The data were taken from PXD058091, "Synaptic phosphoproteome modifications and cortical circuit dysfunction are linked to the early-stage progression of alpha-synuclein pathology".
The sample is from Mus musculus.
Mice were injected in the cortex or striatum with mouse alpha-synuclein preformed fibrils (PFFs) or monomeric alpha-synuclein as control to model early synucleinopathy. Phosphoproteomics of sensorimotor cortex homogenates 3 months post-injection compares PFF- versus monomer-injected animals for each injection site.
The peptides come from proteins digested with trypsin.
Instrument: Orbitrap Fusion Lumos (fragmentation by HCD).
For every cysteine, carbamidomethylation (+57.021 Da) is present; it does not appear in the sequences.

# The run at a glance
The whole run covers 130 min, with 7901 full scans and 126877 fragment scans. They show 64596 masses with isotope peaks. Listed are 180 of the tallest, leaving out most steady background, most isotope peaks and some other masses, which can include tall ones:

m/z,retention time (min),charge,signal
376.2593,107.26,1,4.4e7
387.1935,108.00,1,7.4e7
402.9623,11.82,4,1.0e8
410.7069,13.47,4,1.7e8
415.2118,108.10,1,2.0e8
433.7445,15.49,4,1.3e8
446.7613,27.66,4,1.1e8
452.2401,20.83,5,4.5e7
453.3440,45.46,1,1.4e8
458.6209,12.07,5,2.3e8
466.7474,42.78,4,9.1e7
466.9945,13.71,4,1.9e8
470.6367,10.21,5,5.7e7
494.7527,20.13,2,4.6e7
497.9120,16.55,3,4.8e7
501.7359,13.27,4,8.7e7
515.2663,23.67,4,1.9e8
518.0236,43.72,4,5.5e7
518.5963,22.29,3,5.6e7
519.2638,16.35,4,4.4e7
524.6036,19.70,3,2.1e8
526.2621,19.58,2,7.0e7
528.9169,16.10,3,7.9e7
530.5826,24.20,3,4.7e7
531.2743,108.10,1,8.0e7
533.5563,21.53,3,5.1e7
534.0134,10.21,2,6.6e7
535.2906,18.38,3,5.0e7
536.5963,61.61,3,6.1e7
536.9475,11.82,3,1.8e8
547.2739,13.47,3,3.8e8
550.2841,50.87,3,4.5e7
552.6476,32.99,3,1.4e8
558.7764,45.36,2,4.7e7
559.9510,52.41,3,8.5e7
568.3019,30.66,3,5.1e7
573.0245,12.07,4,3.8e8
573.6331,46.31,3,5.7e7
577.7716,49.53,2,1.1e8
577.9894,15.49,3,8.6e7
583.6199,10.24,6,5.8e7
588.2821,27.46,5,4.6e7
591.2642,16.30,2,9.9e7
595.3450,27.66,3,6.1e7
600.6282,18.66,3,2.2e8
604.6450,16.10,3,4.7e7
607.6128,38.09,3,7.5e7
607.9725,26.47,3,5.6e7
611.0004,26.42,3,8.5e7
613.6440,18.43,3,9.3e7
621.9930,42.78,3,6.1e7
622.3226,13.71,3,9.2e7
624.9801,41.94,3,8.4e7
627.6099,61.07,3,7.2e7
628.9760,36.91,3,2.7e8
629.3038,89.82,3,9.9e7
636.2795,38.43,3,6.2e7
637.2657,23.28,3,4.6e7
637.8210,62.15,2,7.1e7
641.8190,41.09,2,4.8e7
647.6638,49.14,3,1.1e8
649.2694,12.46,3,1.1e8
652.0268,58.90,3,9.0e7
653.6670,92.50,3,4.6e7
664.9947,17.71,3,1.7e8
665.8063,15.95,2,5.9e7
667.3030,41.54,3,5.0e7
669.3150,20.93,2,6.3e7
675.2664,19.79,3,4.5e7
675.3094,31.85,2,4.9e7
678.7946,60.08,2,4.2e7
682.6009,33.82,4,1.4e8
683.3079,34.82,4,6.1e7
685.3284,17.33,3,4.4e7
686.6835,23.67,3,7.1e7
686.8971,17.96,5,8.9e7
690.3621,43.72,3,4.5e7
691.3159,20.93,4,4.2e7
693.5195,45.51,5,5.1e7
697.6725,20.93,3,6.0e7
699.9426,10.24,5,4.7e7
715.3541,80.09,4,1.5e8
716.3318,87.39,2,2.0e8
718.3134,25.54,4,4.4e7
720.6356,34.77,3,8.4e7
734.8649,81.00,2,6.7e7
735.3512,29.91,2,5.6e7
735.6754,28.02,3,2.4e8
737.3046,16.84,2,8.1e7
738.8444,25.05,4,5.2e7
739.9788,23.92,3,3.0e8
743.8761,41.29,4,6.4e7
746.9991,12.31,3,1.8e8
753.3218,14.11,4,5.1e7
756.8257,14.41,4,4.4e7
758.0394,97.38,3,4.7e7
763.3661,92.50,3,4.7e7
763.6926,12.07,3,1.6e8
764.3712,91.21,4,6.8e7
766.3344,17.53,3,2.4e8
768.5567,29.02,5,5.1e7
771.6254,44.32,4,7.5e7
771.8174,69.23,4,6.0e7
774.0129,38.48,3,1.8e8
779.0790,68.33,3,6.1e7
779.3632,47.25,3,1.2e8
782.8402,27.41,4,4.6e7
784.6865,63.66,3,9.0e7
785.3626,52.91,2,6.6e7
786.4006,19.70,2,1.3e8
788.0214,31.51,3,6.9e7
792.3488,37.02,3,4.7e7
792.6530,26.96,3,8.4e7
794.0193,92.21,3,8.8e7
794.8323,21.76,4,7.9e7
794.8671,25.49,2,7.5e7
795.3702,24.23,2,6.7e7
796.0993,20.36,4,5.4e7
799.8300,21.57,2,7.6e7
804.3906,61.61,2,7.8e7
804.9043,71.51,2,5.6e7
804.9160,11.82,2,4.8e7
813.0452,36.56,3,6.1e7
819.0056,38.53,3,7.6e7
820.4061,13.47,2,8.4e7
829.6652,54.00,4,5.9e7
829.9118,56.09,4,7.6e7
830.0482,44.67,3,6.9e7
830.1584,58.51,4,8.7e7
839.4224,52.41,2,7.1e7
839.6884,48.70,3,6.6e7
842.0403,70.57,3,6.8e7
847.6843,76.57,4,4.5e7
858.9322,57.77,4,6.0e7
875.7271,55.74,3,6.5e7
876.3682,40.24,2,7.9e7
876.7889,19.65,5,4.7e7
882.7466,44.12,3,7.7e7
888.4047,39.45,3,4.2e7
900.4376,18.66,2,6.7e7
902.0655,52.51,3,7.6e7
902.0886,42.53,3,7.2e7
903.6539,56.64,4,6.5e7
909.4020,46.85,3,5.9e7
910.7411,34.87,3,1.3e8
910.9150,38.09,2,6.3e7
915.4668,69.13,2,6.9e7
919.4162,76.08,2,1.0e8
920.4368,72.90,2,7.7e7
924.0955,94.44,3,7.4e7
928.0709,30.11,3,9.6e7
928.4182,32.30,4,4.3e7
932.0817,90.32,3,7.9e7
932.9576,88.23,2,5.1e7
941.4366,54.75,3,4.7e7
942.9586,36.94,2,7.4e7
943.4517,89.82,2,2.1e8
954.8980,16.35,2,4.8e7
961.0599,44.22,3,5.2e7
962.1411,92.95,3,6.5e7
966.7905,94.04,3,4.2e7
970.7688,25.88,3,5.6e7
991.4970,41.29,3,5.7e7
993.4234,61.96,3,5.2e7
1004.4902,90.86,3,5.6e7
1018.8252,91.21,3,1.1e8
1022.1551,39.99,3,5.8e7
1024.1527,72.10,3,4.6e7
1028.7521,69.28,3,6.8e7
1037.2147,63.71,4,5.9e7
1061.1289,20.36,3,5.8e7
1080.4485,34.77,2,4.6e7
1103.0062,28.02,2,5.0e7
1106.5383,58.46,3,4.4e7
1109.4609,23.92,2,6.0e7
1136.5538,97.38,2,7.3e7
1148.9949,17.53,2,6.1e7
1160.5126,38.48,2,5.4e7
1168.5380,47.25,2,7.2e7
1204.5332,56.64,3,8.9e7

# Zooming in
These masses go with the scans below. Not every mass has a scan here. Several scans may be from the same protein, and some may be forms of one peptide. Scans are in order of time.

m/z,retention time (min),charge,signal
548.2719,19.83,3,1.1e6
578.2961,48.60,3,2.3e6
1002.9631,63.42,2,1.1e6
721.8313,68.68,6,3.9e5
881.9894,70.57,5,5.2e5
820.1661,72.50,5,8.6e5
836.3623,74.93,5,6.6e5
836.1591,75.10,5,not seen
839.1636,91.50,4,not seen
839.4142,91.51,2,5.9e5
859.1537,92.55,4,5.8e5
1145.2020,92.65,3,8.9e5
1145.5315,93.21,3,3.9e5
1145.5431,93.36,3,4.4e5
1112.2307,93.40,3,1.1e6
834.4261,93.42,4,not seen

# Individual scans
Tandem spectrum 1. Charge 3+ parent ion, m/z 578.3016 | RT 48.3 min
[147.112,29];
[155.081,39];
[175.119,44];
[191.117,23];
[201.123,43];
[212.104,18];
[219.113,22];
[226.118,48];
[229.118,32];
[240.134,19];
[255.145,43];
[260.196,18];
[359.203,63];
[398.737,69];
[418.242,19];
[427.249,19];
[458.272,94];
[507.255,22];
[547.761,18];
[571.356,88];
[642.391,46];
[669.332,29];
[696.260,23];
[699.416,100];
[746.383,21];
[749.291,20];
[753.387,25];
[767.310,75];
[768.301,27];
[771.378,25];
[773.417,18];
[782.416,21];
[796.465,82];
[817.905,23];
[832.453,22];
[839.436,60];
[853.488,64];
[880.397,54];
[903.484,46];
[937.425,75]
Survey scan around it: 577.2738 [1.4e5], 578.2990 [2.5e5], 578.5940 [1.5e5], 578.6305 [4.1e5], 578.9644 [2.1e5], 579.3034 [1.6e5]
Putative peptide: AT(ph)RSAEALGPGALVSPR (prob. 0.50) / ATRS(ph)AEALGPGALVSPR (prob. 0.40)
Localization is not certain.
Protein: Rho GTPase-activating protein 23 (Arhgap23, Q69ZH9)
What each peak is under the best match:
mz,ion
155.081,b2-H3PO4
175.119,y1
212.104,GPG internal
226.118,PGA internal
255.145,y2-NH3
359.203,y3
398.737,y8++
418.242,y9-H2O++
427.249,y9++
458.272,y4
571.356,y5
642.391,y6
669.332,b7-H3PO4
699.416,y7
749.291,b7-H2O
767.310,b7
771.378,b16-NH3++
782.416,b8-H3PO4
796.465,y8
839.436,b9-H3PO4
853.488,y9
880.397,b8
937.425,b9

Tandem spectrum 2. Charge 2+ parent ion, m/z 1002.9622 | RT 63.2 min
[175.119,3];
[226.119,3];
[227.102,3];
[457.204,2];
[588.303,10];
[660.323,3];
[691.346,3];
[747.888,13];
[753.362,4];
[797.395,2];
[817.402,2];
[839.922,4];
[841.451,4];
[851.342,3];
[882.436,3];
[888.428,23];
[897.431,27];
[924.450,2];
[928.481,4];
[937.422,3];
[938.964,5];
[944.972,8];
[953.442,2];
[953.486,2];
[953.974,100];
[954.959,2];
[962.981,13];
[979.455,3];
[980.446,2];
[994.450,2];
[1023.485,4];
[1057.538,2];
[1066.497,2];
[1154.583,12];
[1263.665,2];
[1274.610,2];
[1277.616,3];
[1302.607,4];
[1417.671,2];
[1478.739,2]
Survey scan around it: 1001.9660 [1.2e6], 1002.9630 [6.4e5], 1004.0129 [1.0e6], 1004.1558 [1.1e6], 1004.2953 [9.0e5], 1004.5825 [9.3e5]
Putative peptide: SGQAS(ph)PSRPESPRPPFDL (prob. 0.70) / S(ph)GQASPSRPESPRPPFDL (prob. 0.20)
Localization is not certain.
Protein: dynamin GTPase (Dnm1, A0A0J9YUE9)
What each peak is under the best match:
mz,ion
227.102,PE internal
588.303,y5
660.323,b13-H3PO4++
747.888,y13++
753.362,b8-H3PO4
841.451,y7
851.342,b8
888.428,b17-H3PO4++
928.481,y8
937.422,b17++
953.974,prec-H3PO4++
979.455,b10-H3PO4
994.450,prec-NH3++
1057.538,y9
1066.497,b11-H3PO4
1154.583,y10

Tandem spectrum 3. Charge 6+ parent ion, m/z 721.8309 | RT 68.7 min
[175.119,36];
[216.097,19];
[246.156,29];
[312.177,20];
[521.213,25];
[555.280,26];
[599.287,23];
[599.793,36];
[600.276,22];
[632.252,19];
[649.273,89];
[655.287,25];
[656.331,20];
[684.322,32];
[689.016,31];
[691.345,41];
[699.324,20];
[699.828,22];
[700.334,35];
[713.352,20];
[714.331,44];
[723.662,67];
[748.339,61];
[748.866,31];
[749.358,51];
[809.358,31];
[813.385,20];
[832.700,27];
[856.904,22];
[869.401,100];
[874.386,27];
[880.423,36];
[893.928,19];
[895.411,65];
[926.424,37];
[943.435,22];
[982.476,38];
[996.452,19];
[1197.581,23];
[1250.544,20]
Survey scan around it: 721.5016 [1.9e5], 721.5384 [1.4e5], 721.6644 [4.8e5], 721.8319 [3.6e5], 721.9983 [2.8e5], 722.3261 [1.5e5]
Putative peptide: ARS(ph)ASQDRLEDVTTHHPWPCSTSQ(deam)DALSQLGQEGWHR picked at isotope +1 (prob. 0.30) / ARSAS(ph)QDRLEDVTTHHPWPCSTSQDALSQLGQEGWHR picked at isotope +2 (prob. 0.25) / ARS(ph)ASQDRLEDVTTHHPWPCSTSQDALSQLGQEGWHR picked at isotope +2 (prob. 0.25)
Protein: Rho GTPase-activating protein 23 (Arhgap23, Q69ZH9)
What each peak is under the best match:
mz,ion
175.119,y1
312.177,y2
555.280,y4
599.287,y10++
599.793,y10++ M+1
655.287,b11++
684.322,y5
691.345,y12++
748.866,y13++
813.385,y14++
856.904,y15++
869.401,y7
874.386,b15++
893.928,b16-H3PO4++
982.476,y8
1197.581,y10

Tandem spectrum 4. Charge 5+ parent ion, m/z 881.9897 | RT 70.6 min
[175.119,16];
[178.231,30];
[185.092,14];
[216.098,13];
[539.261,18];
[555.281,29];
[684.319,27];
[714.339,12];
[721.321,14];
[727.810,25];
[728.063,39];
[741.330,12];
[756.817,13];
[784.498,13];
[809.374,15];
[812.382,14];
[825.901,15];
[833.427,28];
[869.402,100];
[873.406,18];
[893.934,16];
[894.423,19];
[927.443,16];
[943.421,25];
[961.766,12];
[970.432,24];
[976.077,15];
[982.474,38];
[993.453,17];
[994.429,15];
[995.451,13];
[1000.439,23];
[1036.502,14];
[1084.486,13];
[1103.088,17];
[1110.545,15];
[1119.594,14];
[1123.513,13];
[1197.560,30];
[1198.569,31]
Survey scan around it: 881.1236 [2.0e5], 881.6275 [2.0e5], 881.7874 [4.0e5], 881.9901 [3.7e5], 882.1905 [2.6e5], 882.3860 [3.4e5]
Putative peptide: ARS(ph)ASQDRLEDVTTHHPWPCSTS(ph)QDALSQLGQEGWHR picked at isotope +2 (prob. 0.10) / ARS(ph)ASQDRLEDVTTHHPWPCS(ph)TSQDALSQLGQEGWHR picked at isotope +2 (prob. 0.10) / ARSAS(ph)QDRLEDVTTHHPWPCSTS(ph)QDALSQLGQEGWHR picked at isotope +2 (prob. 0.10) / ARSAS(ph)QDRLEDVTTHHPWPCS(ph)TSQDALSQLGQEGWHR picked at isotope +2 (prob. 0.10)
Localization is not certain.
Protein: Rho GTPase-activating protein 23 (Arhgap23, Q69ZH9), if the peptide is right
What each peak is under the best match:
mz,ion
175.119,y1
555.281,y4
684.319,y5
812.382,y6
869.402,y7
893.934,b16-H3PO4++
982.474,y8
1084.486,b18++
1110.545,y9
1197.560,y10
1198.569,y10 M+1

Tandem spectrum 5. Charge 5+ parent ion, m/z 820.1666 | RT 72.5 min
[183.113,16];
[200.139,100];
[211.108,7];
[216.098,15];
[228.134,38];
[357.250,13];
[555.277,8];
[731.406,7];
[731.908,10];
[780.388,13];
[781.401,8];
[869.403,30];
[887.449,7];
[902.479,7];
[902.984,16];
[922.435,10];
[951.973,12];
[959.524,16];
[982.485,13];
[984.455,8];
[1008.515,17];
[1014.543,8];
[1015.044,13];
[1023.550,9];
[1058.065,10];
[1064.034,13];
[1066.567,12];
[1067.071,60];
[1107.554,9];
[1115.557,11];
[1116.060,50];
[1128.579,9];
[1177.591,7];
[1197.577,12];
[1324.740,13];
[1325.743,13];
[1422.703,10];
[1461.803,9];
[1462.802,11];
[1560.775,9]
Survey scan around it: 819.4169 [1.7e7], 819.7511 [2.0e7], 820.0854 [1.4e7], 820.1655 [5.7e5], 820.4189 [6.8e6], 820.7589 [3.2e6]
Putative peptide: S(ph)ASQDRLEDVTTHHPWPCSTSQDALSQLGQEGWHR (prob. 0.40) / SAS(ph)QDRLEDVTTHHPWPCSTSQDALSQLGQEGWHR (prob. 0.15)
Localization is not certain.
Protein: Rho GTPase-activating protein 23 (Arhgap23, Q69ZH9), if the peptide is right
What each peak is under the best match:
mz,ion
555.277,y4
869.403,y7
982.485,y8
984.455,b9-H3PO4
1197.577,y10

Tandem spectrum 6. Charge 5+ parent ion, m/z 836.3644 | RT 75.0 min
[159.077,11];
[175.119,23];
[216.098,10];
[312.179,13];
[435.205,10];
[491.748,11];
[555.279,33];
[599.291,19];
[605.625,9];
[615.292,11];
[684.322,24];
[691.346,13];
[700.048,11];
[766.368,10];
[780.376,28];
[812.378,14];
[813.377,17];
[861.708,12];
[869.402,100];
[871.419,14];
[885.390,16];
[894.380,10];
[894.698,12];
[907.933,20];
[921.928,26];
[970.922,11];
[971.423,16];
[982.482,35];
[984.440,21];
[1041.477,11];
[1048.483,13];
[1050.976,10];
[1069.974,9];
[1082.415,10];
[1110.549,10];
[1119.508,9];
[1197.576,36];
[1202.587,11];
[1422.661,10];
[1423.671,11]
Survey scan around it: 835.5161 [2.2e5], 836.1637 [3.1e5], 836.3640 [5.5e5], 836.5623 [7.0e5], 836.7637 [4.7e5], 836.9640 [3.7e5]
Putative peptide: SAS(ph)QDRLEDVTTHHPWPCSTS(ph)QDALSQLGQEGWHR picked at isotope +1 (prob. 0.35) / SAS(ph)QDRLEDVTTHHPWPCS(ph)TSQDALSQLGQEGWHR picked at isotope +1 (prob. 0.30) / SAS(ph)QDRLEDVTTHHPWPCST(ph)SQDALSQLGQEGWHR picked at isotope +1 (prob. 0.20)
Localization is not certain.
Protein: Rho GTPase-activating protein 23 (Arhgap23, Q69ZH9)
What each peak is under the best match:
mz,ion
159.077,b2
175.119,y1
216.098,SQ internal
312.179,y2
435.205,y7++
491.748,y8++
555.279,y4
599.291,y10++
684.322,y5
691.346,y12++
812.378,y6
813.377,y6 M+1
869.402,y7
921.928,b16-H3PO4++
970.922,b16++
971.423,b16++ M+1
982.482,y8
984.440,b9-H3PO4
1082.415,b9
1110.549,y9
1197.576,y10
1422.661,b13-H3PO4
1423.671,b13-H3PO4 M+1

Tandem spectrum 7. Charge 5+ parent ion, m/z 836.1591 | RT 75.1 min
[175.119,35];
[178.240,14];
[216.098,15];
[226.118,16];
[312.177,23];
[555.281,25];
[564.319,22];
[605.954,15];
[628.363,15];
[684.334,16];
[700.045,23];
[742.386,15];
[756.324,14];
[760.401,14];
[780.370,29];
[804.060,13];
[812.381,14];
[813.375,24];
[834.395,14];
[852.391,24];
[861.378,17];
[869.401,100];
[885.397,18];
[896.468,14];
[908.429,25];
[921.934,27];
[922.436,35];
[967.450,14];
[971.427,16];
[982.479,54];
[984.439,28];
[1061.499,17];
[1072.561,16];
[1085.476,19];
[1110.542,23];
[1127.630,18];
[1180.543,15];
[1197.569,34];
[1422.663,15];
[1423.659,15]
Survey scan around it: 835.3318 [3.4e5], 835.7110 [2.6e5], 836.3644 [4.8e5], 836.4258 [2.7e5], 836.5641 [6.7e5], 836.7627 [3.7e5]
Putative peptide: S(ph)ASQDRLEDVTTHHPWPCSTS(ph)QDALSQLGQEGWHR (prob. 0.15) / SAS(ph)QDRLEDVTTHHPWPCSTS(ph)QDALSQLGQEGWHR (prob. 0.15) / SAS(ph)QDRLEDVTTHHPWPCS(ph)TSQDALSQLGQEGWHR (prob. 0.15) / S(ph)ASQDRLEDVTTHHPWPCS(ph)TSQDALSQLGQEGWHR (prob. 0.15)
Localization is not certain.
Protein: Rho GTPase-activating protein 23 (Arhgap23, Q69ZH9), if the peptide is right
What each peak is under the best match:
mz,ion
175.119,y1
216.098,SQ internal
312.177,y2
555.281,y4
780.370,b14-H3PO4++
812.381,y6
869.401,y7
921.934,b16-H3PO4++
922.436,b16-H3PO4++ M+1
982.479,y8
984.439,b9-H3PO4
1110.542,y9
1180.543,y10-NH3
1197.569,y10
1422.663,b13-H3PO4
1423.659,b13-H3PO4 M+1

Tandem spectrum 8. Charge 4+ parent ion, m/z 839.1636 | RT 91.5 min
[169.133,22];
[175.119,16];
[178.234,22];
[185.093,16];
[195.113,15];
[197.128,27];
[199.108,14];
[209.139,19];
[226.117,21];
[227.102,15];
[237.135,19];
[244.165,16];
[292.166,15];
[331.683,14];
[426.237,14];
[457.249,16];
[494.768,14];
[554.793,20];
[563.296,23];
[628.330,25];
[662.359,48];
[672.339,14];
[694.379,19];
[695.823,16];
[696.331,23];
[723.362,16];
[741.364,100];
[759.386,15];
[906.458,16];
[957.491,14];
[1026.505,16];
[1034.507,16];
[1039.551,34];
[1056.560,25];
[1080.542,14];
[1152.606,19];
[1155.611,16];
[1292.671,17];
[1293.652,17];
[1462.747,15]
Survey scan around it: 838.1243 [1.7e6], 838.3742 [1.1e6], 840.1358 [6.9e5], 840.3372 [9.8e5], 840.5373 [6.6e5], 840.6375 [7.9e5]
Putative peptide: HVPASAVVSSAMNSAPVLGTSPSS(ph)PTFTFALSR (prob. 0.80)
Protein: Rho GTPase-activating protein 23 (Arhgap23, Q69ZH9), if the peptide is right
What each peak is:
mz,ion
175.119,y1
209.139,a2
237.135,b2
331.683,b7++
426.237,PASAV internal
494.768,b11-H2O++
554.793,y10-H3PO4++
563.296,b6
662.359,b7
694.379,y6
695.823,y12++
696.331,b15-H2O++
1039.551,y9
1292.671,y12-H3PO4

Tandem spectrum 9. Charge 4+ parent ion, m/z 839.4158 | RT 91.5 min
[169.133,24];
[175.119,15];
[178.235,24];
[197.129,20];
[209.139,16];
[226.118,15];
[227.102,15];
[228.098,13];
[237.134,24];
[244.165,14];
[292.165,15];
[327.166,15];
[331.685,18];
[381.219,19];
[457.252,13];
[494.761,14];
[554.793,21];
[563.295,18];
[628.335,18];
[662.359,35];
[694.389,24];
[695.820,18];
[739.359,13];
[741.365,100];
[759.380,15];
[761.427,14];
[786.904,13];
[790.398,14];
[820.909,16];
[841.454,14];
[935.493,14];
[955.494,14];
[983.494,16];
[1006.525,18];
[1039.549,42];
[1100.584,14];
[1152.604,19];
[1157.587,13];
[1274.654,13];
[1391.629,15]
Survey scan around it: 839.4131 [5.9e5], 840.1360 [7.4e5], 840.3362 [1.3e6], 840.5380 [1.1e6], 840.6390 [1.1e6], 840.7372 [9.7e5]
Putative peptide: HVPASAVVSSAMNSAPVLGTSPSS(ph)PTFTFALSR picked at isotope +1 (prob. 0.80)
Protein: Rho GTPase-activating protein 23 (Arhgap23, Q69ZH9), if the peptide is right
What each peak is:
mz,ion
169.133,VP-CO internal
175.119,y1
197.129,VP internal
209.139,a2
237.134,b2
327.166,PASA internal
331.685,b7++
381.219,b8++
494.761,b11-H2O++
554.793,y10-H3PO4++
563.295,b6
662.359,b7
694.389,y6
695.820,y12++
761.427,b8
841.454,y7
935.493,b10
1006.525,b11
1039.549,y9
1157.587,b25-H3PO4++

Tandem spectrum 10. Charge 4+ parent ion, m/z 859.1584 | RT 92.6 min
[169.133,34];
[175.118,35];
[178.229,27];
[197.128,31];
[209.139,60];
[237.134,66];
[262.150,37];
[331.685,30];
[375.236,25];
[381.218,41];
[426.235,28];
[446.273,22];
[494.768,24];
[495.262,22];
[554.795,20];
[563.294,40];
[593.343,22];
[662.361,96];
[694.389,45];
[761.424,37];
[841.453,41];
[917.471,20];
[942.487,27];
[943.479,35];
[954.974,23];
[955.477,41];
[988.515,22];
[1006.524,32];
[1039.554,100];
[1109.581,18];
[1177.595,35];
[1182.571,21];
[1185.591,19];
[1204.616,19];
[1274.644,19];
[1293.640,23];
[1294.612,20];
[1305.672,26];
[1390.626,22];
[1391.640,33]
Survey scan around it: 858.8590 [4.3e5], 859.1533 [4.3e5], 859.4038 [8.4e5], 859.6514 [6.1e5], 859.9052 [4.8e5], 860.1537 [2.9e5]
Putative peptide: HVPASAVVSSAMNSAPVLGTS(ph)PSS(ph)PTFTFALSR (prob. 0.45) / HVPASAVVSSAMNS(ph)APVLGTSPSS(ph)PTFTFALSR (prob. 0.20) / HVPASAVVSSAMNSAPVLGT(ph)SPSS(ph)PTFTFALSR (prob. 0.05)
Localization is not certain.
Protein: Rho GTPase-activating protein 23 (Arhgap23, Q69ZH9), if the peptide is right
What each peak is under the best match:
mz,ion
169.133,VP-CO internal
175.118,y1
197.128,VP internal
209.139,a2
237.134,b2
262.150,y2
331.685,b7++
375.236,y3
381.218,b8++
426.235,PASAV internal
446.273,y4
494.768,b11-H2O++
554.795,y10-H3PO4++
563.294,b6
593.343,y5
662.361,b7
694.389,y6
761.424,b8
841.453,y7
917.471,b10-H2O
988.515,b11-H2O
1006.524,b11
1039.554,y9
1390.626,y12
1391.640,y12 M+1

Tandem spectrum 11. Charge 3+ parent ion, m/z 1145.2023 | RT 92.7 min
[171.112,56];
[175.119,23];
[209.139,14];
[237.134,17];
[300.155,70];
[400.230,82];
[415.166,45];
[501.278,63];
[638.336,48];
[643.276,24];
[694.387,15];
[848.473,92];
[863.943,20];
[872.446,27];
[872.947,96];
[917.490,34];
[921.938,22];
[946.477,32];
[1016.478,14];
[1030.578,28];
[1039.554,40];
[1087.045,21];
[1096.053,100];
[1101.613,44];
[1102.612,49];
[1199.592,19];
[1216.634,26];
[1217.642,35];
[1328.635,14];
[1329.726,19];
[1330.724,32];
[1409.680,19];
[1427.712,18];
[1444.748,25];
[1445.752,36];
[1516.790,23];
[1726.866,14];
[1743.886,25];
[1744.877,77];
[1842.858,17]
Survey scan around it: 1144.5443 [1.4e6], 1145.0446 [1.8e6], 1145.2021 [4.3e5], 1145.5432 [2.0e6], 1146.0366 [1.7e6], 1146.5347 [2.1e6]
Putative peptide: HVPASAVVSSAMNSAPVLGTS(ph)PSS(ph)PTFTFALSR (prob. 0.25) / HVPASAVVSSAMNSAPVLGT(ph)SPSS(ph)PTFTFALSR (prob. 0.05) / HVPASAVVSSAMNSAPVLGTS(ph)PS(ph)SPTFTFALSR (prob. 0.05) / HVPASAVVSSAMNSAPVLGTSPS(ph)S(ph)PTFTFALSR (prob. 0.05)
Localization is not certain.
Protein: Rho GTPase-activating protein 23 (Arhgap23, Q69ZH9), if the peptide is right
What each peak is under the best match:
mz,ion
175.119,y1
209.139,a2
237.134,b2
694.387,y6
917.490,b10-H2O
1039.554,y9
1409.680,b15

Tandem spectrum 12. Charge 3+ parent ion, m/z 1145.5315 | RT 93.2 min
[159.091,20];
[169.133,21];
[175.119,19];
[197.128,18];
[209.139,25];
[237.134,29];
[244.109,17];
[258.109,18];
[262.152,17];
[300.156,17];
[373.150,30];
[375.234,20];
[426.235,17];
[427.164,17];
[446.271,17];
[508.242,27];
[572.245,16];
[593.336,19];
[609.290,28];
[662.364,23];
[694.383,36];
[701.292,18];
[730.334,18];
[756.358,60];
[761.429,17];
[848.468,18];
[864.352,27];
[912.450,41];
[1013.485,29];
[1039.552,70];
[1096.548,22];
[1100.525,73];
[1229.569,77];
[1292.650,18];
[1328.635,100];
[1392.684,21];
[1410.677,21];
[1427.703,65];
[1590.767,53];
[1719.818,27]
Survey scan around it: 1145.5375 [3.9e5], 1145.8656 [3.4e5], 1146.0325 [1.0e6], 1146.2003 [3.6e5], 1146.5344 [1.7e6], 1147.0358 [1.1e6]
Putative peptide: HVPASAVVSSAMNSAPVLGTS(ph)PSS(ph)PTFTFALSR picked at isotope +1 (prob. 0.50) / HVPASAVVSSAMNSAPVLGTS(ph)PS(ph)SPTFTFALSR picked at isotope +1 (prob. 0.10) / HVPASAVVSS(ph)AMN(deam)SAPVLGTSPSS(ph)PTFTFALSR (prob. 0.10) / HVPASAVVSS(ph)AMNSAPVLGTSPSS(ph)PTFTFALSR picked at isotope +1 (prob. 0.05)
Protein: Rho GTPase-activating protein 23 (Arhgap23, Q69ZH9), if the peptide is right
What each peak is under the best match:
mz,ion
175.119,y1
209.139,a2
237.134,b2
262.152,y2
375.234,y3
426.235,PASAV internal
446.271,y4
593.336,y5
662.364,b7
694.383,y6
730.334,y13-H3PO4++
761.429,b8
848.468,b9
1013.485,b21-H2O++
1039.552,y9
1292.650,y12-H3PO4

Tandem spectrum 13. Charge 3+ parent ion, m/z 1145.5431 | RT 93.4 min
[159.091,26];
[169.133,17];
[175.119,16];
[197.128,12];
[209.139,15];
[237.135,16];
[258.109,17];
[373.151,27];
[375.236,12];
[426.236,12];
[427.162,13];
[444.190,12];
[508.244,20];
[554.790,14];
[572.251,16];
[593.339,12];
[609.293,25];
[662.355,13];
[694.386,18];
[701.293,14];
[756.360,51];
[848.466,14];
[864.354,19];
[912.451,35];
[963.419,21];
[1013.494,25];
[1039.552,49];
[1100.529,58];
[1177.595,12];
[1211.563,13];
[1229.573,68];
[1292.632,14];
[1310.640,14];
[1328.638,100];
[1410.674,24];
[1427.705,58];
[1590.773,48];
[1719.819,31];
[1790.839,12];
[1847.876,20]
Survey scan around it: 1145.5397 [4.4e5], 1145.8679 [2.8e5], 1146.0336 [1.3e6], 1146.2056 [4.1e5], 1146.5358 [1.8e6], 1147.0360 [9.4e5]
Putative peptide: HVPASAVVSSAMNSAPVLGTS(ph)PSS(ph)PTFTFALSR picked at isotope +1 (prob. 0.25) / HVPASAVVSS(ph)AMNSAPVLGTSPSS(ph)PTFTFALSR picked at isotope +1 (prob. 0.15) / HVPASAVVSSAMNS(ph)APVLGTSPSS(ph)PTFTFALSR picked at isotope +1 (prob. 0.10) / HVPASAVVSSAMNSAPVLGT(ph)SPSS(ph)PTFTFALSR picked at isotope +1 (prob. 0.05)
Localization is not certain.
Protein: Rho GTPase-activating protein 23 (Arhgap23, Q69ZH9), if the peptide is right
What each peak is under the best match:
mz,ion
175.119,y1
209.139,a2
237.135,b2
375.236,y3
426.236,PASAV internal
554.790,y10-H3PO4++
593.339,y5
662.355,b7
694.386,y6
848.466,b9
1013.494,b21-H2O++
1039.552,y9

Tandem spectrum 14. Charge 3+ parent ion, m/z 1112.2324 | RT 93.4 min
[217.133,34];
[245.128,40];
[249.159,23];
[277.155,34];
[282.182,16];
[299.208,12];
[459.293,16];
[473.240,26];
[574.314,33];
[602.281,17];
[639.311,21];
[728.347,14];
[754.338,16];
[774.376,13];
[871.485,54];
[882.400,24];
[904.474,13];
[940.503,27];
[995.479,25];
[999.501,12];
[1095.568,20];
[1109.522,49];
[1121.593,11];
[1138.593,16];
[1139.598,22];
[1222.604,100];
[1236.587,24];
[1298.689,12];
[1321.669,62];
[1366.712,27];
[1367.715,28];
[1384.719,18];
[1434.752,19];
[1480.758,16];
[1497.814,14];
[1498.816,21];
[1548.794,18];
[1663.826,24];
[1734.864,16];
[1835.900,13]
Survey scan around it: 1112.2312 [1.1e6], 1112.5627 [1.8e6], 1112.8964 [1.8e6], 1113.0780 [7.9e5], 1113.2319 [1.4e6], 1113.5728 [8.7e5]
Putative peptide: KVAPLATTEDSLASIPFIDEPTS(ph)PSIDLQAK (prob. 0.90)
Protein: Rho GTPase-activating protein 23 (Arhgap23, Q69ZH9)
What each peak is:
mz,ion
282.182,b3-NH3
299.208,b3
459.293,y4
473.240,PFID internal
574.314,y5
602.281,PFIDE internal
871.485,y8
940.503,y9-H3PO4
1095.568,b11-H2O
1236.587,y11
1366.712,b14-H2O
1367.715,b14-NH3
1384.719,b14
1497.814,b15
1498.816,b15 M+1
Likely co-fragmented peptide: IYLTADNLVLNLQDESFTR, charge 2, m/z 1113.07; its peaks: b2 277.155, y5 639.311, y6 754.338, y7 882.400, b8 904.474, y8 995.479, y9 1109.522, y10 1222.604, y11 1321.669, y12 1434.752, y13 1548.794, y14 1663.826, y15 1734.864, y16 1835.900

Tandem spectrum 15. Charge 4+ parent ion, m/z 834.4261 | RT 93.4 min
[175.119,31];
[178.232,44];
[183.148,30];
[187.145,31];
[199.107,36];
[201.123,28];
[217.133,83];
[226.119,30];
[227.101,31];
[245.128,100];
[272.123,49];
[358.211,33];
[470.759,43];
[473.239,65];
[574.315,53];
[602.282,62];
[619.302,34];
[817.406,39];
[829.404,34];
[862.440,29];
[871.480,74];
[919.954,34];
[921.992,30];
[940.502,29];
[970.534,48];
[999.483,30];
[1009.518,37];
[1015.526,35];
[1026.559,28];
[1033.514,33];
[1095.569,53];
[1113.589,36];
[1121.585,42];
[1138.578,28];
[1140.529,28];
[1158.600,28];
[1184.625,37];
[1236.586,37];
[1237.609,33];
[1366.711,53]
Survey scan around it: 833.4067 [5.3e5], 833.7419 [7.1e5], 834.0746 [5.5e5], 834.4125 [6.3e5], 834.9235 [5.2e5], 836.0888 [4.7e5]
The same neutral mass as scan 14, at another charge and at about the same time. Shared peaks include scan 14's y5, y8 and y11.
Putative peptide: KVAPLATTEDSLASIPFIDEPTS(ph)PSIDLQAK (prob. 0.60)
Protein: Rho GTPase-activating protein 23 (Arhgap23, Q69ZH9), if the peptide is right
What each peak is:
mz,ion
201.123,y2-NH3
358.211,IPF internal
470.759,y9-H3PO4++
473.239,PFID internal
574.315,y5
602.282,PFIDE internal
871.480,y8
940.502,y9-H3PO4
1009.518,b10-NH3
1026.559,b10
1095.569,b11-H2O
1113.589,b11
1236.586,y11
1366.711,b14-H2O

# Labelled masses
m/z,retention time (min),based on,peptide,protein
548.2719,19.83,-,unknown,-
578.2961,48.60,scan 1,AT(ph)RSAEALGPGALVSPR (site uncertain),Arhgap23
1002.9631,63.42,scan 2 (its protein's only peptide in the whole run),SGQAS(ph)PSRPESPRPPFDL (site uncertain),Dnm1 (rests on one peptide)
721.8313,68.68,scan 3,ARS(ph)ASQDRLEDVTTHHPWPCSTSQ(deam)DALSQLGQEGWHR picked at isotope +1 (modification uncertain),Arhgap23
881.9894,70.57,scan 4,ARS(ph)ASQDRLEDVTTHHPWPCSTS(ph)QDALSQLGQEGWHR picked at isotope +2 (only a guess),"Arhgap23, if the peptide is right"
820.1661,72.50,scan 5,S(ph)ASQDRLEDVTTHHPWPCSTSQDALSQLGQEGWHR (only a guess),"Arhgap23, if the peptide is right"
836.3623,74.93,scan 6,SAS(ph)QDRLEDVTTHHPWPCSTS(ph)QDALSQLGQEGWHR picked at isotope +1 (site uncertain),Arhgap23
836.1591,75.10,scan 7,S(ph)ASQDRLEDVTTHHPWPCSTS(ph)QDALSQLGQEGWHR (only a guess),"Arhgap23, if the peptide is right"
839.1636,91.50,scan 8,HVPASAVVSSAMNSAPVLGTSPSS(ph)PTFTFALSR (uncertain),"Arhgap23, if the peptide is right"
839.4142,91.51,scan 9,HVPASAVVSSAMNSAPVLGTSPSS(ph)PTFTFALSR picked at isotope +1 (uncertain),"Arhgap23, if the peptide is right"
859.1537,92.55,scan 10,HVPASAVVSSAMNSAPVLGTS(ph)PSS(ph)PTFTFALSR (only a guess),"Arhgap23, if the peptide is right"
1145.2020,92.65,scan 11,HVPASAVVSSAMNSAPVLGTS(ph)PSS(ph)PTFTFALSR (only a guess),"Arhgap23, if the peptide is right"
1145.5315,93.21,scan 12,HVPASAVVSSAMNSAPVLGTS(ph)PSS(ph)PTFTFALSR picked at isotope +1 (uncertain),"Arhgap23, if the peptide is right"
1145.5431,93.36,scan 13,HVPASAVVSSAMNSAPVLGTS(ph)PSS(ph)PTFTFALSR picked at isotope +1 (only a guess),"Arhgap23, if the peptide is right"
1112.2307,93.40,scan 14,KVAPLATTEDSLASIPFIDEPTS(ph)PSIDLQAK,Arhgap23
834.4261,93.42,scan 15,KVAPLATTEDSLASIPFIDEPTS(ph)PSIDLQAK (uncertain),"Arhgap23, if the peptide is right"

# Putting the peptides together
- Scans 1, 3, 6 and 14: 4 peptides of Rho GTPase-activating protein 23 (Arhgap23, Q69ZH9). These scans cover residues 312-348, 358-374 and 528-558 of its 1483 residues. Scans 4, 5, 7, 8, 9, 10, 11, 12, 13 and 15 may belong here too.